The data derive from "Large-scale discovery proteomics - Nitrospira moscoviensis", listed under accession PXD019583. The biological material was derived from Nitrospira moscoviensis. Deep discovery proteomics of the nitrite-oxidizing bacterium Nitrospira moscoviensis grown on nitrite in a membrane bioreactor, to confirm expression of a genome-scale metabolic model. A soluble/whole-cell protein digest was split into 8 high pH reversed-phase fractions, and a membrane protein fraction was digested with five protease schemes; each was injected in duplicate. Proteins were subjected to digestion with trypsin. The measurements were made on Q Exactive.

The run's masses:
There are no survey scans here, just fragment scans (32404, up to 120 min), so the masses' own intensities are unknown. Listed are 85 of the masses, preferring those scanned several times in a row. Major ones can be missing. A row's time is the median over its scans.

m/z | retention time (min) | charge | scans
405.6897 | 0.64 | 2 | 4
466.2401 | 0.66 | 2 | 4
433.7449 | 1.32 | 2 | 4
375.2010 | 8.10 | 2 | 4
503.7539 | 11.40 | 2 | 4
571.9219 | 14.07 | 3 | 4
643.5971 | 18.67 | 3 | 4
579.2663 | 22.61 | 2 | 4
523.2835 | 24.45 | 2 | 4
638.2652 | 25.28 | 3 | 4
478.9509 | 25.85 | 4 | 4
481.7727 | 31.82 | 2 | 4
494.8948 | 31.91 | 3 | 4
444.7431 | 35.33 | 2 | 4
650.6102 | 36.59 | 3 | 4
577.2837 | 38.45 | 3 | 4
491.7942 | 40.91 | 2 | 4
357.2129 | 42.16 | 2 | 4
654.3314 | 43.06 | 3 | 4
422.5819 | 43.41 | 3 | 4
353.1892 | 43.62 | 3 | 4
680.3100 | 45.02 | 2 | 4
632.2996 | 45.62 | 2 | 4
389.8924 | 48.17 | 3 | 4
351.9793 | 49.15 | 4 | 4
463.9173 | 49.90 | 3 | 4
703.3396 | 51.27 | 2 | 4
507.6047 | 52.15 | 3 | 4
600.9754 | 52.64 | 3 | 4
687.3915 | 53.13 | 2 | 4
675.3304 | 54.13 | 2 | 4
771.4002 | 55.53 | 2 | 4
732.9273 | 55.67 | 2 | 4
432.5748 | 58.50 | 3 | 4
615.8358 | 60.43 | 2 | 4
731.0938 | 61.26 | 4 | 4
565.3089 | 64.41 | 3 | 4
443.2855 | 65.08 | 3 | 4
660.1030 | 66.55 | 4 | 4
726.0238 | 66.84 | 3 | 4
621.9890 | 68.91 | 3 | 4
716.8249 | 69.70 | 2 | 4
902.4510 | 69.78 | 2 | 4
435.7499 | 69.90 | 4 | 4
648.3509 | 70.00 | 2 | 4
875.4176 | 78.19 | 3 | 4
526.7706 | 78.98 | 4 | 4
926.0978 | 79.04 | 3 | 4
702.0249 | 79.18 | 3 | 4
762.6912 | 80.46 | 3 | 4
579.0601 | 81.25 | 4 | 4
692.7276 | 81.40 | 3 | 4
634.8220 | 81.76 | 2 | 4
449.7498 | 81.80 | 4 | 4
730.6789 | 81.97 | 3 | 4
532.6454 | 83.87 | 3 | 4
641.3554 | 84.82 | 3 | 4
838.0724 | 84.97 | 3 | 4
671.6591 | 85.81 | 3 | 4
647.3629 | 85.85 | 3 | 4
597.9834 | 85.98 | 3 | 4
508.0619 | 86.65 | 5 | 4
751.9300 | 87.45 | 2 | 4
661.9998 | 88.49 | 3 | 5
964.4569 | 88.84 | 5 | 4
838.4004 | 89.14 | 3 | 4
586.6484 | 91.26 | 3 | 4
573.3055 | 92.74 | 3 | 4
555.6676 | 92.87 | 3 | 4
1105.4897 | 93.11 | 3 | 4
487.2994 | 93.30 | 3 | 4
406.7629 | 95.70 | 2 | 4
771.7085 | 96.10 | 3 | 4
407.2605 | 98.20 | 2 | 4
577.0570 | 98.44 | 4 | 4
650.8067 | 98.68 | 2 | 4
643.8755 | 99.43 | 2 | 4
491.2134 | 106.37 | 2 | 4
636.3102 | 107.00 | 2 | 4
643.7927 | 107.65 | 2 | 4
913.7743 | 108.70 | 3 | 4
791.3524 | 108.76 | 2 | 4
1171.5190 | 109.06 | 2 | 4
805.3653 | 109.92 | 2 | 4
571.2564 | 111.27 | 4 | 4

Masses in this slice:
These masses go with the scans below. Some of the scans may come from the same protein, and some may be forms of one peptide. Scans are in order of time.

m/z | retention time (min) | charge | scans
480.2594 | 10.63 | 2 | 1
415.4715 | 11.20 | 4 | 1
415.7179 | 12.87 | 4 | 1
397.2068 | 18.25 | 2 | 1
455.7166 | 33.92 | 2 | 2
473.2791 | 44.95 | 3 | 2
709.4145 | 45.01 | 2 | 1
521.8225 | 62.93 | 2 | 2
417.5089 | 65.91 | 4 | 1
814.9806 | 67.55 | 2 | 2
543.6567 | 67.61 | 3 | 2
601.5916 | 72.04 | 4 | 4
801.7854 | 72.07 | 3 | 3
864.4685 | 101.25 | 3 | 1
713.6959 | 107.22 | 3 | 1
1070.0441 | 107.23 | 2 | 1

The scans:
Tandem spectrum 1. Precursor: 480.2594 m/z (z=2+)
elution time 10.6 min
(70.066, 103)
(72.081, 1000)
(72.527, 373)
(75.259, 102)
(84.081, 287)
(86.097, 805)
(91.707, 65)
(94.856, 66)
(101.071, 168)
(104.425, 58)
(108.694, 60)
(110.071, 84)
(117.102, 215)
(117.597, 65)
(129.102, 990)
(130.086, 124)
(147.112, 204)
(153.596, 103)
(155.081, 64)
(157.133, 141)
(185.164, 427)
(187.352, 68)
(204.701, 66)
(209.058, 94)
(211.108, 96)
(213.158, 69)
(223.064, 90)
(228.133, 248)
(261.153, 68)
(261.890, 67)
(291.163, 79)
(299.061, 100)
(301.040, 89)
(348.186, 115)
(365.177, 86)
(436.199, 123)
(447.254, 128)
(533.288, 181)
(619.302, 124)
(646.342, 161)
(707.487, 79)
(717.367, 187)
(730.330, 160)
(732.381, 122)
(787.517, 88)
Best match: LVQGDVGSGK, firm
Protein: ATP-dependent DNA helicase RecG (recG, A0A0K2G9Y6)
Peak labels: V immonium at 72.081, y1-H2O at 129.102, L/I immonium at 86.097, a2 at 185.164, K-NH3 immonium at 84.081, internal VQ at 228.133, y1 at 147.112, Q immonium at 101.071, y8-NH3 at 730.330, y5 at 447.254, y7 at 619.302, y1-NH3 at 130.086, y4 at 348.186, y8-H2O++ at 365.177, y3 at 291.163, b2 at 213.158

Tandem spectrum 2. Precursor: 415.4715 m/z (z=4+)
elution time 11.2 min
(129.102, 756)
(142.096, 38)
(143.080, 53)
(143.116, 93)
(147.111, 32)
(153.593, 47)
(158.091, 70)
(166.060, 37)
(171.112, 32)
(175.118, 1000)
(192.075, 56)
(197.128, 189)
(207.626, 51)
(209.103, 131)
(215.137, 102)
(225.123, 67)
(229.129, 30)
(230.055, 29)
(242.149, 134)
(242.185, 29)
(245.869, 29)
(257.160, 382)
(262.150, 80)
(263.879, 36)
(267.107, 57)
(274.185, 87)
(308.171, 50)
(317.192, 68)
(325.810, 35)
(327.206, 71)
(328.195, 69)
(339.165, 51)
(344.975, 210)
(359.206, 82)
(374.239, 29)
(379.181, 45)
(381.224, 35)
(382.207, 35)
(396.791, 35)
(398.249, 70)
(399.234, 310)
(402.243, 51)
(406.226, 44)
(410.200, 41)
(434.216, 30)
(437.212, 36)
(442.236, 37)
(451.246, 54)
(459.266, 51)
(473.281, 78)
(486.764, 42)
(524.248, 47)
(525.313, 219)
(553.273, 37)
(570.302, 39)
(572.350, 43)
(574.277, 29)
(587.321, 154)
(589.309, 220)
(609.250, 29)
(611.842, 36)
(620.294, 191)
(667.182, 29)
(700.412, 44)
Best match: GLHEHLASNGTKPAAR, firm
Protein: 3-dehydroquinate dehydratase (aroQ, A0A0K2GD24)
Peak labels: y1 at 175.118, y5-NH3 at 525.313, y6+++ at 215.137, a2 at 143.116, y1-NH3 at 158.091, y3 at 317.192, y9++ at 451.246, y4++ at 207.626, b3 at 308.171, y7 at 700.412, y10++ at 486.764, y9-H2O++ at 442.236, y12++ at 611.842, b4 at 437.212, b2 at 171.112, y2-NH3 at 229.129, b5 at 574.277

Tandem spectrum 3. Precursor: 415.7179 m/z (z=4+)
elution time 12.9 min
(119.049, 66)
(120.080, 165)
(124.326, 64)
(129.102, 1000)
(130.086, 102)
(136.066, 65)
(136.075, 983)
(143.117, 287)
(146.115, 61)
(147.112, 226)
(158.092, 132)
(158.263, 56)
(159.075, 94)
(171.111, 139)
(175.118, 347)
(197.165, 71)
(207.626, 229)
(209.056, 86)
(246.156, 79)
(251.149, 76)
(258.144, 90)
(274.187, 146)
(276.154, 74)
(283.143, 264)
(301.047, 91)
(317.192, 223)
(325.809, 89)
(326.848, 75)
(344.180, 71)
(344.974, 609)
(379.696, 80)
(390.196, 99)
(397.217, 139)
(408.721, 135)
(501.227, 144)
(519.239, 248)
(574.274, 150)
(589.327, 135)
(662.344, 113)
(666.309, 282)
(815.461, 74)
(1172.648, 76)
Against scan 2, this peptide measures about 0.99 Da heavier. Shared peaks include scan 2's b2, b5, y1, y3 and y4++.
Best match: GLHEHLASN(deam)GTKPAAR, good
Protein: 3-dehydroquinate dehydratase (aroQ, A0A0K2GD24)
Peak labels: y1 at 175.118, a2 at 143.117, y4++ at 207.626, y3 at 317.192, b5 at 574.274, b2 at 171.111, y4-NH3 at 397.217, y1-NH3 at 158.092, b7++ at 379.696, y2 at 246.156, b6++ at 344.180

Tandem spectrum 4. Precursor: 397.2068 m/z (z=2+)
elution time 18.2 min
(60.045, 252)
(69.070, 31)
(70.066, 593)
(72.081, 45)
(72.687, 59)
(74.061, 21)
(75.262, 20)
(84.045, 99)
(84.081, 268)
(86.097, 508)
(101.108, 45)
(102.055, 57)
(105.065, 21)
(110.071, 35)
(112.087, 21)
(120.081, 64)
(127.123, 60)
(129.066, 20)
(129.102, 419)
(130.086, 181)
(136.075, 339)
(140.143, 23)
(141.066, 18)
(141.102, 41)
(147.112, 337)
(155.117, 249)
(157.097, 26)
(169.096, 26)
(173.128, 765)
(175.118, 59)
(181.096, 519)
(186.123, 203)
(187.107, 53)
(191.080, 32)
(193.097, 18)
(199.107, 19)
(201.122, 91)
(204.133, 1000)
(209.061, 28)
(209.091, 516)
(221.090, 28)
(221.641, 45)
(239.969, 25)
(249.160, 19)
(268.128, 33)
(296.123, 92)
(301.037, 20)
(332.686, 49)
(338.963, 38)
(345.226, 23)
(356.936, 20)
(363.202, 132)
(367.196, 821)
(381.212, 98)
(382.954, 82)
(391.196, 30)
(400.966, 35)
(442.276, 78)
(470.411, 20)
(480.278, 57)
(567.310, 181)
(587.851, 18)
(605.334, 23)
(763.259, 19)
Best match: EPSIYGK, firm
Protein: 3-dehydroquinate dehydratase (aroQ, A0A0K2GD24)
Peak labels: y2 at 204.133, y3 at 367.196, internal SI-CO at 173.128, P immonium at 70.066, b2-H2O at 209.091, L/I immonium at 86.097, y1-H2O at 129.102, Y immonium at 136.075, y1 at 147.112, K-NH3 immonium at 84.081, S immonium at 60.045, y2-H2O at 186.123, y1-NH3 at 130.086, y5 at 567.310, E-H2O immonium at 84.045, b3-H2O at 296.123, internal SI at 201.122, a1 at 102.055, y4 at 480.278, y2-NH3 at 187.107, y6++ at 332.686, K immonium at 101.108, internal YG at 221.090, a2 at 199.107, internal YG-CO at 193.097

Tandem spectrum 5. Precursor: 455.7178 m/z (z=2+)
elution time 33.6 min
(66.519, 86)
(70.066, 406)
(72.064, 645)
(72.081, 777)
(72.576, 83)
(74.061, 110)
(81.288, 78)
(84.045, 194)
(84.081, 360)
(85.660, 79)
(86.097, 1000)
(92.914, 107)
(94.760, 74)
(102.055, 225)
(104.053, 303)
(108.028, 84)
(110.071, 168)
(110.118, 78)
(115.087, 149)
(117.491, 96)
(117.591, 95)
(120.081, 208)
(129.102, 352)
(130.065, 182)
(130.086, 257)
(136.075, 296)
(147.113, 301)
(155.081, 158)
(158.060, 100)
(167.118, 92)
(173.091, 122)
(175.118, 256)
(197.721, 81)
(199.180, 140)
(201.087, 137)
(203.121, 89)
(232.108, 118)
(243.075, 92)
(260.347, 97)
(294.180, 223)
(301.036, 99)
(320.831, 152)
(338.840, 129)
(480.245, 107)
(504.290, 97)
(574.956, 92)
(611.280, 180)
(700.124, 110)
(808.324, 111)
Best match: EAVMADFK, firm
Protein: ATP-dependent DNA helicase RecG (recG, A0A0K2G9Y6)
Peak labels: V immonium at 72.081, K-NH3 immonium at 84.081, y1-H2O at 129.102, M immonium at 104.053, y1 at 147.113, y1-NH3 at 130.086, a1 at 102.055, y2 at 294.180, F immonium at 120.081, E-H2O immonium at 84.045, y5 at 611.280, b2 at 201.087, a2 at 173.091, y4 at 480.245

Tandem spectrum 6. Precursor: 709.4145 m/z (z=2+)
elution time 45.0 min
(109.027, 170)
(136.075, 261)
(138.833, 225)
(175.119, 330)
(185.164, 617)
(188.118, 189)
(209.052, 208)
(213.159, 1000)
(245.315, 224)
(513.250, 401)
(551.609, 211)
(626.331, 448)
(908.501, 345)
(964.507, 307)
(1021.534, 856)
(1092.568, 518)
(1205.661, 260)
Best match: VLLAGGPAIIHSGGR, good
Protein: ornithine cyclodeaminase (NITMOv2_0476, A0A0K2G8K6)
Peak labels: b2 at 213.159, y11 at 1021.534, a2 at 185.164, y12 at 1092.568, y6 at 626.331, y5 at 513.250, y1 at 175.119, y10 at 964.507, y13 at 1205.661

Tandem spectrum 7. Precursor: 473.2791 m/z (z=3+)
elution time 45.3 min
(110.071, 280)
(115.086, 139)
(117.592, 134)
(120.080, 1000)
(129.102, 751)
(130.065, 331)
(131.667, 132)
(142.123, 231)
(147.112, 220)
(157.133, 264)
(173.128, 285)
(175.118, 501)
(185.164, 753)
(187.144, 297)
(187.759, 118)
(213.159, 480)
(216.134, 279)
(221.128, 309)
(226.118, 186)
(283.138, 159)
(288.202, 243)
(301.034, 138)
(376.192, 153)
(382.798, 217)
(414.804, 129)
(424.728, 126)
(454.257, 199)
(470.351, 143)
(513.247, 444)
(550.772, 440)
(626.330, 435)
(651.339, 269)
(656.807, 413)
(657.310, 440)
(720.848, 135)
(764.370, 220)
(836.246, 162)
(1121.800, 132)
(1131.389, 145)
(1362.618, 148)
Same neutral mass as scan 6, in a different charge state and at about the same time. Recurring here: that scan's b2, y1, y5 and y6.
Best match: VLLAGGPAIIHSGGR, good
Protein: ornithine cyclodeaminase (NITMOv2_0476, A0A0K2G8K6)
Peak labels: a2 at 185.164, y1 at 175.118, b2 at 213.159, y5 at 513.247, y6 at 626.330, H immonium at 110.071, y9++ at 454.257, internal GPA at 226.118, internal AGGP at 283.138, y4 at 376.192

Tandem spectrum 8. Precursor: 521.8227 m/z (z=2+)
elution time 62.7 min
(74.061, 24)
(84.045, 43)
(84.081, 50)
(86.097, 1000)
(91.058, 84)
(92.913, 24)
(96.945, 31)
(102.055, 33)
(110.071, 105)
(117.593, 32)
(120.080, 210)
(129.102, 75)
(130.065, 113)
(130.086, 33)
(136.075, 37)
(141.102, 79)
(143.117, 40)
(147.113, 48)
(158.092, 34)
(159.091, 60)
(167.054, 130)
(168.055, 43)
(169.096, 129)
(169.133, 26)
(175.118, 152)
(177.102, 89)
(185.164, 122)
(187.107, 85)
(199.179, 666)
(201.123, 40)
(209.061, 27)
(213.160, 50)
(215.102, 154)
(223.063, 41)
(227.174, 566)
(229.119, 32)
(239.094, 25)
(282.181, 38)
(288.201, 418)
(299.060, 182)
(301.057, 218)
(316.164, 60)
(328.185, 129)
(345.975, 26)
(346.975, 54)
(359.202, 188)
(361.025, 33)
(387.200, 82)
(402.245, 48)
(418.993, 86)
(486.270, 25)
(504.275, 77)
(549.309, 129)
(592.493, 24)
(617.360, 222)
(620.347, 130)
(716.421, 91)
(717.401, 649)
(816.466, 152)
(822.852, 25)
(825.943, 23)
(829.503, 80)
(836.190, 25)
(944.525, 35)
Best match: IIVPAFAVGR, firm
Protein: Putative RNA-metabolising metallo-beta-lactamase (NITMOv2_0242, A0A0K2G6T0)
Peak labels: L/I immonium at 86.097, a2 at 199.179, y7 at 717.401, b2 at 227.174, F immonium at 120.080, y7++ at 359.202, y8 at 816.466, y1 at 175.118, y6 at 620.347, y5 at 549.309, internal PA at 169.096, internal IV-CO at 185.164, internal PAFA at 387.200, internal PA-CO at 141.102, internal PAF at 316.164, internal IV at 213.160, y4 at 402.245, y1-NH3 at 158.092, internal PAFAV at 486.270

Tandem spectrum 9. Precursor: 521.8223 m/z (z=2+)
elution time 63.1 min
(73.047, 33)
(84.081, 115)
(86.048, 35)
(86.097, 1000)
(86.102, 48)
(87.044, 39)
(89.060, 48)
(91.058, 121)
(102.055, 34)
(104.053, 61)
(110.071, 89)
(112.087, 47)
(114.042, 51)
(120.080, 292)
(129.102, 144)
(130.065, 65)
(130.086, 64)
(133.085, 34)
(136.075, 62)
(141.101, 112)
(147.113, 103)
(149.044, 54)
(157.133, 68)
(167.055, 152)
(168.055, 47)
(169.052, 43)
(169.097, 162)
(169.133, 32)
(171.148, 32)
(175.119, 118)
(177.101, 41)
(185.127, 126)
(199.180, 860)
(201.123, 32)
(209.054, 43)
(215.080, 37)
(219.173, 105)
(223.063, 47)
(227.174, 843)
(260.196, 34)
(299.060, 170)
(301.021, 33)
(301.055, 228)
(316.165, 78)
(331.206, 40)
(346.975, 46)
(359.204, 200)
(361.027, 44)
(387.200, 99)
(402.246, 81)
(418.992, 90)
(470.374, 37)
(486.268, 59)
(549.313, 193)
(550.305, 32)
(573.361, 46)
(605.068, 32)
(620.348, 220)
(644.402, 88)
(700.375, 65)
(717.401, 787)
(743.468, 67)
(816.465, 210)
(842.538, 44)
The same precursor as scan 8 and at about the same time. Shared peaks include scan 8's b2, y1, y4, y5, y6, y7, y7++ and y8.
Best match: IIVPAFAVGR, firm
Protein: Putative RNA-metabolising metallo-beta-lactamase (NITMOv2_0242, A0A0K2G6T0)
Peak labels: L/I immonium at 86.097, a2 at 199.180, b2 at 227.174, y7 at 717.401, F immonium at 120.080, y6 at 620.348, y8 at 816.465, y7++ at 359.204, y5 at 549.313, internal PA at 169.097, y1 at 175.119, internal PA-CO at 141.101, internal PAFA at 387.200, y4 at 402.246, internal PAF at 316.165, y7-NH3 at 700.375, internal PAFAV at 486.268, R-NH3 immonium at 112.087, y3 at 331.206

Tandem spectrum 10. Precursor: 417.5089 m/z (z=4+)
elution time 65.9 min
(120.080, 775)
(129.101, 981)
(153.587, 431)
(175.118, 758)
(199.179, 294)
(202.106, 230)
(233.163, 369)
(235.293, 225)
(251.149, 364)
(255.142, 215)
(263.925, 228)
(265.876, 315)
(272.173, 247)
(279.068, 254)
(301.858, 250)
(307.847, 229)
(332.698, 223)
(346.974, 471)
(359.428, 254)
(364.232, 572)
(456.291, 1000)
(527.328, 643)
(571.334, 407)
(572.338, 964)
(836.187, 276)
Best match: VLIHLLLAEHAPALR picked at isotope +1, good
Protein: ATP-dependent DNA helicase RecG (recG, A0A0K2G9Y6)
Peak labels: y4 at 456.291, y1 at 175.118, y5 at 527.328, internal LIH at 364.232, y6++ at 332.698

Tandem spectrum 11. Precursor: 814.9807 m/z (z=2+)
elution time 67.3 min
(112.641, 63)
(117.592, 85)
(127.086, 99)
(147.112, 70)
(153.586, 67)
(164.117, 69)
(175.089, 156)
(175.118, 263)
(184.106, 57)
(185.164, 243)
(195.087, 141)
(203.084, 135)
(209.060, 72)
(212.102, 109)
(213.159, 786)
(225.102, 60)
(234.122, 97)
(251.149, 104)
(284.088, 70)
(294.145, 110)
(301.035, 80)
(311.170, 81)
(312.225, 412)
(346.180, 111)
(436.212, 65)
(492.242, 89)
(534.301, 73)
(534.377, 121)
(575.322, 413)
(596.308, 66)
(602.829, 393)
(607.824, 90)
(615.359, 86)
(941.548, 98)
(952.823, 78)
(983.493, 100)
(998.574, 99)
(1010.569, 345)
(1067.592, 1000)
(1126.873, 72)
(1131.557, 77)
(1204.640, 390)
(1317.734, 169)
Best match: VLVLHGPNLNLLGNR, firm
Protein: 3-dehydroquinate dehydratase (aroQ, A0A0K2GD24)
Peak labels: y10 at 1067.592, b2 at 213.159, b3 at 312.225, y11++ at 602.829, y11 at 1204.640, y9 at 1010.569, y1 at 175.118, a2 at 185.164, y12 at 1317.734, internal HG at 195.087, y3 at 346.180, internal PN at 212.102, internal LH at 251.149, y10++ at 534.301, internal PN-CO at 184.106

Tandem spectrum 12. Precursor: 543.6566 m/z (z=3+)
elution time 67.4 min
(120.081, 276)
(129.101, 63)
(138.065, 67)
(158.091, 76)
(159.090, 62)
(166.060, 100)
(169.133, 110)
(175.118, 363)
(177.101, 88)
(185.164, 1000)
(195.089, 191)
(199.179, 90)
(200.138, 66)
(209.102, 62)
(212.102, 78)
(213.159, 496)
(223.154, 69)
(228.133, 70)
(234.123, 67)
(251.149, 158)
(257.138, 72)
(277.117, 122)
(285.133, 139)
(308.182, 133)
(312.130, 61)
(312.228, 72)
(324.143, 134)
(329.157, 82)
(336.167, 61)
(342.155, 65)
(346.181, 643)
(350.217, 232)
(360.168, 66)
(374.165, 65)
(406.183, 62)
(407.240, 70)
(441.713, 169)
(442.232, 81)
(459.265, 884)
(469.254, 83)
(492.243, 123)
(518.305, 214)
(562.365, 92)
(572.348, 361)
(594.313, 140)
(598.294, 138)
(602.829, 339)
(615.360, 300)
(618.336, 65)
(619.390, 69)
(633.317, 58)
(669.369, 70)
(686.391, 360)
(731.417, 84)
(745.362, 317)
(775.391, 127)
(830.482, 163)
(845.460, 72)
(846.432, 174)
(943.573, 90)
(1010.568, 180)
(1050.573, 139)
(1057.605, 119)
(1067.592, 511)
Same neutral mass as scan 11, at another charge and at about the same time. Recurring here: scan 11's b2, b3, y1, y3, y9, y10 and y11++.
Best match: VLVLHGPNLNLLGNR, firm
Protein: 3-dehydroquinate dehydratase (aroQ, A0A0K2GD24)
Peak labels: a2 at 185.164, y4 at 459.265, y3 at 346.181, y10 at 1067.592, b2 at 213.159, y1 at 175.118, y5 at 572.348, y6 at 686.391, y11++ at 602.829, internal VLH at 350.217, y9 at 1010.568, b8 at 830.482, internal LH at 251.149, y11-NH3++ at 594.313, y10-NH3 at 1050.573, b10 at 1057.605, b5 at 562.365, b9 at 943.573, y3-NH3 at 329.157, internal PN at 212.102, y1-NH3 at 158.091, b3 at 312.228, internal VLHG at 407.240, y6-NH3 at 669.369, internal NL at 228.133, internal LH-CO at 223.154, b6 at 619.390, internal NL-CO at 200.138, internal HGPN at 406.183

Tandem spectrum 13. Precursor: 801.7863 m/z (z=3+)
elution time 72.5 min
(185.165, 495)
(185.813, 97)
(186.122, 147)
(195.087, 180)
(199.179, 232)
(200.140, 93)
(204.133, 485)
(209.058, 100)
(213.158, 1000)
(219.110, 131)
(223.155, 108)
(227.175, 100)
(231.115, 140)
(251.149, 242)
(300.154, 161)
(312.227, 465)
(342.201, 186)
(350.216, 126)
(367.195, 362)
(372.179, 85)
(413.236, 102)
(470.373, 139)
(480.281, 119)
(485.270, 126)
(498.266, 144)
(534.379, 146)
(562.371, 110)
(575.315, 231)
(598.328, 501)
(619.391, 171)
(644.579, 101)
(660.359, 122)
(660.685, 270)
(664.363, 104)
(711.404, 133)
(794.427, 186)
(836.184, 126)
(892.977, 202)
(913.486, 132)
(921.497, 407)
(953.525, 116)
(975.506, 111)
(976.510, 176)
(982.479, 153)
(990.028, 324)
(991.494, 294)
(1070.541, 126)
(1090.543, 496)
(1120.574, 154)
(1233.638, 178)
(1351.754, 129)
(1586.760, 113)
Compared with scan 12, this peptide measures about 774.39 Da heavier. Shared peaks include scan 12's b2, b3, b5 and b6. Moved by the same mass, divided by the ion's charge: that scan's y3 to 1120.574 (y10 here), y4 to 1233.638 (y11 here), y11++ to 990.028 (y18++ here).
Best match: VLVLHGPNLNLLGNREPSIYGK, firm
Protein: 3-dehydroquinate dehydratase (aroQ, A0A0K2GD24)
Peak labels: b2 at 213.158, a2 at 185.165, y2 at 204.133, b3 at 312.227, y17++ at 921.497, y3 at 367.195, y18++ at 990.028, internal LH at 251.149, internal LL-CO at 199.179, y16++ at 892.977, internal HG at 195.087, y11 at 1233.638, b6 at 619.391, y10 at 1120.574, y2-H2O at 186.122, internal VLH at 350.216, y4 at 480.281, b18-H2O++ at 953.525, b5 at 562.371, internal LH-CO at 223.155, y6 at 664.363, internal LL at 227.175

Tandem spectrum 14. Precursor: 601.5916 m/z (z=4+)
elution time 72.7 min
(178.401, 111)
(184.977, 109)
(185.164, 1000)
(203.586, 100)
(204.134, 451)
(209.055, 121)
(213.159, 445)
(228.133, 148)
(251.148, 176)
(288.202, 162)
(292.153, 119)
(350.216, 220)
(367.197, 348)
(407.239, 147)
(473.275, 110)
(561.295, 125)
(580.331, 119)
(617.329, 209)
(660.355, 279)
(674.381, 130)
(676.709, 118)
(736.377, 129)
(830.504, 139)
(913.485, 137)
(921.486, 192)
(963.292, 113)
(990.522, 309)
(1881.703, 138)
The same neutral mass as scan 13, in a different charge state and at about the same time. Recurring here: that scan's b2, y2, y3 and y17++.
Best match: VLVLHGPNLNLLGNREPSIYGK, good
Protein: 3-dehydroquinate dehydratase (aroQ, A0A0K2GD24)
Peak labels: a2 at 185.164, y2 at 204.134, b2 at 213.159, y3 at 367.197, y18+++ at 660.355, internal VLH at 350.216, y11++ at 617.329, y17++ at 921.486, internal LH at 251.148, internal NL at 228.133, b8-NH3++ at 407.239, b8 at 830.504

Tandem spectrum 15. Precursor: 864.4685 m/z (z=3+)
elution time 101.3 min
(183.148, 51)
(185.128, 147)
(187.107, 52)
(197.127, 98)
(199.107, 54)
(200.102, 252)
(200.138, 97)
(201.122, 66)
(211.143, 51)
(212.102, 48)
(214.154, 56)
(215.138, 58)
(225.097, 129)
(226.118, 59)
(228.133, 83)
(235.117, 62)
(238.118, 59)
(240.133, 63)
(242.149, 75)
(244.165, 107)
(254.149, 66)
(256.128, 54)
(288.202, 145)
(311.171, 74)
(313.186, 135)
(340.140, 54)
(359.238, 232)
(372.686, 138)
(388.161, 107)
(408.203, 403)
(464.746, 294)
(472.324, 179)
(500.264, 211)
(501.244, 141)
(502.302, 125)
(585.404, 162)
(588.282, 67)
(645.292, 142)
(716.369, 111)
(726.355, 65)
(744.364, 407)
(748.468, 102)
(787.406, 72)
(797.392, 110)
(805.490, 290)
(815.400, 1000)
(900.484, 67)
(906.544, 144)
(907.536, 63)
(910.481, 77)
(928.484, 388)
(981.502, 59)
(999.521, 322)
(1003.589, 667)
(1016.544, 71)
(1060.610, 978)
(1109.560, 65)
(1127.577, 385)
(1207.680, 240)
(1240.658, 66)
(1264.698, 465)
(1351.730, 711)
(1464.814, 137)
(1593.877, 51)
Best match: HSYISGVALAQISGFGPTGYLLALR, firm
Protein: 3-dehydroquinate dehydratase (aroQ, A0A0K2GD24)
Peak labels: b8 at 815.400, y10 at 1060.610, y13 at 1351.730, y9 at 1003.589, y12 at 1264.698, b7 at 744.364, b8++ at 408.203, b9 at 928.484, b11 at 1127.577, b10 at 999.521, b9++ at 464.746, y7 at 805.490, internal AQ at 200.102, y11 at 1207.680, y3 at 359.238, b10++ at 500.264, y4 at 472.324, y5 at 585.404, internal AL at 185.128, y2 at 288.202, y8 at 906.544, b6 at 645.292, b4 at 501.244, b7++ at 372.686, y14 at 1464.814, internal LAQ at 313.186, b2 at 225.097, y9++ at 502.302, a7 at 716.369, b8-H2O at 797.392, b3 at 388.161, y6 at 748.468, internal GVA at 228.133, b9-H2O at 910.481, internal QI at 242.149, a8 at 787.406, a9 at 900.484, b12 at 1240.658, internal IS at 201.122, b11-H2O at 1109.560, b7-H2O at 726.355, internal GPT-H2O at 238.118, b10-H2O at 981.502, internal QI-CO at 214.154, internal PT at 199.107, internal GPT at 256.128

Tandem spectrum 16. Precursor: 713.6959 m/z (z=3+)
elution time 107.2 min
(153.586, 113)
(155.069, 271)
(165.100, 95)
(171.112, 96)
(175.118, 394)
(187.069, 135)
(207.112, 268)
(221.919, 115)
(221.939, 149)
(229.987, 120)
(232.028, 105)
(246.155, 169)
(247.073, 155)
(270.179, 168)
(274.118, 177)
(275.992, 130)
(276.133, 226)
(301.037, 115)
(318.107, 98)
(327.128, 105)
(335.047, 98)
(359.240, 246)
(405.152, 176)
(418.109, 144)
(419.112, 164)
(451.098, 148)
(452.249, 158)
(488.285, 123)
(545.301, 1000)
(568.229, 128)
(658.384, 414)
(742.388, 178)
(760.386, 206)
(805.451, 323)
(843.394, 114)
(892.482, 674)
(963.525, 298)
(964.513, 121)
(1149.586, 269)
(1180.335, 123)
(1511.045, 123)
Best match: GSFQAVGLVMDAASFLGELAR, firm
Protein: ornithine cyclodeaminase (NITMOv2_0476, A0A0K2G8K6)
Peak labels: y5 at 545.301, y8 at 892.482, y6 at 658.384, y1 at 175.118, y7 at 805.451, y9 at 963.525, y11 at 1149.586, y3 at 359.240, internal FQ at 276.133, b8-H2O at 742.388, b3-H2O at 274.118, y2 at 246.155, internal VGL at 270.179, internal MD at 247.073, internal DA at 187.069, y4 at 488.285, internal AV at 171.112

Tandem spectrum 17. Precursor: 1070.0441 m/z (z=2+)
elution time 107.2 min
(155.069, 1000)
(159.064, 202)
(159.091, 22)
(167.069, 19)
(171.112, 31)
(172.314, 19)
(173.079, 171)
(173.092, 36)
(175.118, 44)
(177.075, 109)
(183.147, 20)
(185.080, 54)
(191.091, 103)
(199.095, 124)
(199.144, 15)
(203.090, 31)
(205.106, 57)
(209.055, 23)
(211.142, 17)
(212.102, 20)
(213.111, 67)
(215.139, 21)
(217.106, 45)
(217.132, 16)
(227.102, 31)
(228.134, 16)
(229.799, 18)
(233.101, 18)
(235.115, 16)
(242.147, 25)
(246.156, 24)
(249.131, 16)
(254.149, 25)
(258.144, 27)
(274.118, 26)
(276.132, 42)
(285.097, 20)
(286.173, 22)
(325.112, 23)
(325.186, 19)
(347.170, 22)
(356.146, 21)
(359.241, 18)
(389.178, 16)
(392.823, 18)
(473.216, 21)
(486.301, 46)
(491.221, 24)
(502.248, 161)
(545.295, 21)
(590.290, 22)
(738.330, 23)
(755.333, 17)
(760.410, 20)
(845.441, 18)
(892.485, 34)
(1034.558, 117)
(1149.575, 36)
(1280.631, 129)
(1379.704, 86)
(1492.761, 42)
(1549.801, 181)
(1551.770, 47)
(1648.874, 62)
The same neutral mass as scan 16, at another charge and at about the same time. Shared peaks include that scan's y1, y2, y3, y5, y8 and y11.
Best match: GSFQAVGLVMDAASFLGELAR, firm
Protein: ornithine cyclodeaminase (NITMOv2_0476, A0A0K2G8K6)
Peak labels: y15 at 1549.801, y12 at 1280.631, y10 at 1034.558, y13 at 1379.704, y16 at 1648.874, y1 at 175.118, y14 at 1492.761, y11 at 1149.575, y8 at 892.485, b3-H2O at 274.118, y2 at 246.156, b5 at 491.221, b6 at 590.290, internal FQA at 347.170, b5-H2O at 473.216, y5 at 545.295, b8 at 760.410, y3 at 359.241, internal AVG at 228.134

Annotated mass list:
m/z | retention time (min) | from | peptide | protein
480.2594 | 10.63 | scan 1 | LVQGDVGSGK | recG
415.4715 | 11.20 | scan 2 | GLHEHLASNGTKPAAR | aroQ
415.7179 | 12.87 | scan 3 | GLHEHLASN(deam)GTKPAAR | aroQ
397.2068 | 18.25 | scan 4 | EPSIYGK | aroQ
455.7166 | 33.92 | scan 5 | EAVMADFK | recG
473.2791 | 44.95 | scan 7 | VLLAGGPAIIHSGGR | ornithine cyclodeaminase (A0A0K2G8K6)
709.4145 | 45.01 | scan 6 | VLLAGGPAIIHSGGR | ornithine cyclodeaminase (A0A0K2G8K6)
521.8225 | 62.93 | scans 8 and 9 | IIVPAFAVGR | Putative RNA-metabolising metallo-beta-lactamase (A0A0K2G6T0)
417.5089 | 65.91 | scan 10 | VLIHLLLAEHAPALR picked at isotope +1 | recG
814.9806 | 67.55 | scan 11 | VLVLHGPNLNLLGNR | aroQ
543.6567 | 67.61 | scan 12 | VLVLHGPNLNLLGNR | aroQ
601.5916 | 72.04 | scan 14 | VLVLHGPNLNLLGNREPSIYGK | aroQ
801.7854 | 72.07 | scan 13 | VLVLHGPNLNLLGNREPSIYGK | aroQ
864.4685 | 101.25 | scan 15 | HSYISGVALAQISGFGPTGYLLALR | aroQ
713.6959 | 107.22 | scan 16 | GSFQAVGLVMDAASFLGELAR | ornithine cyclodeaminase (A0A0K2G8K6)
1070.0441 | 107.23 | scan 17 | GSFQAVGLVMDAASFLGELAR | ornithine cyclodeaminase (A0A0K2G8K6)

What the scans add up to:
- Scans 1, 5 and 10: 3 peptides of ATP-dependent DNA helicase RecG (recG, A0A0K2G9Y6). These scans cover residues 288-302, 418-427 and 654-661 of its 832 residues.
- Scans 2, 3, 4, 11, 12, 13, 14 and 15: 5 peptides of 3-dehydroquinate dehydratase (aroQ, A0A0K2GD24). These scans cover residues 4-25 and 113-153 of its 165 residues.
- Scans 6, 7, 16 and 17: 2 peptides of ornithine cyclodeaminase (NITMOv2_0476, A0A0K2G8K6). These scans cover residues 210-224 and 388-408 of its 414 residues.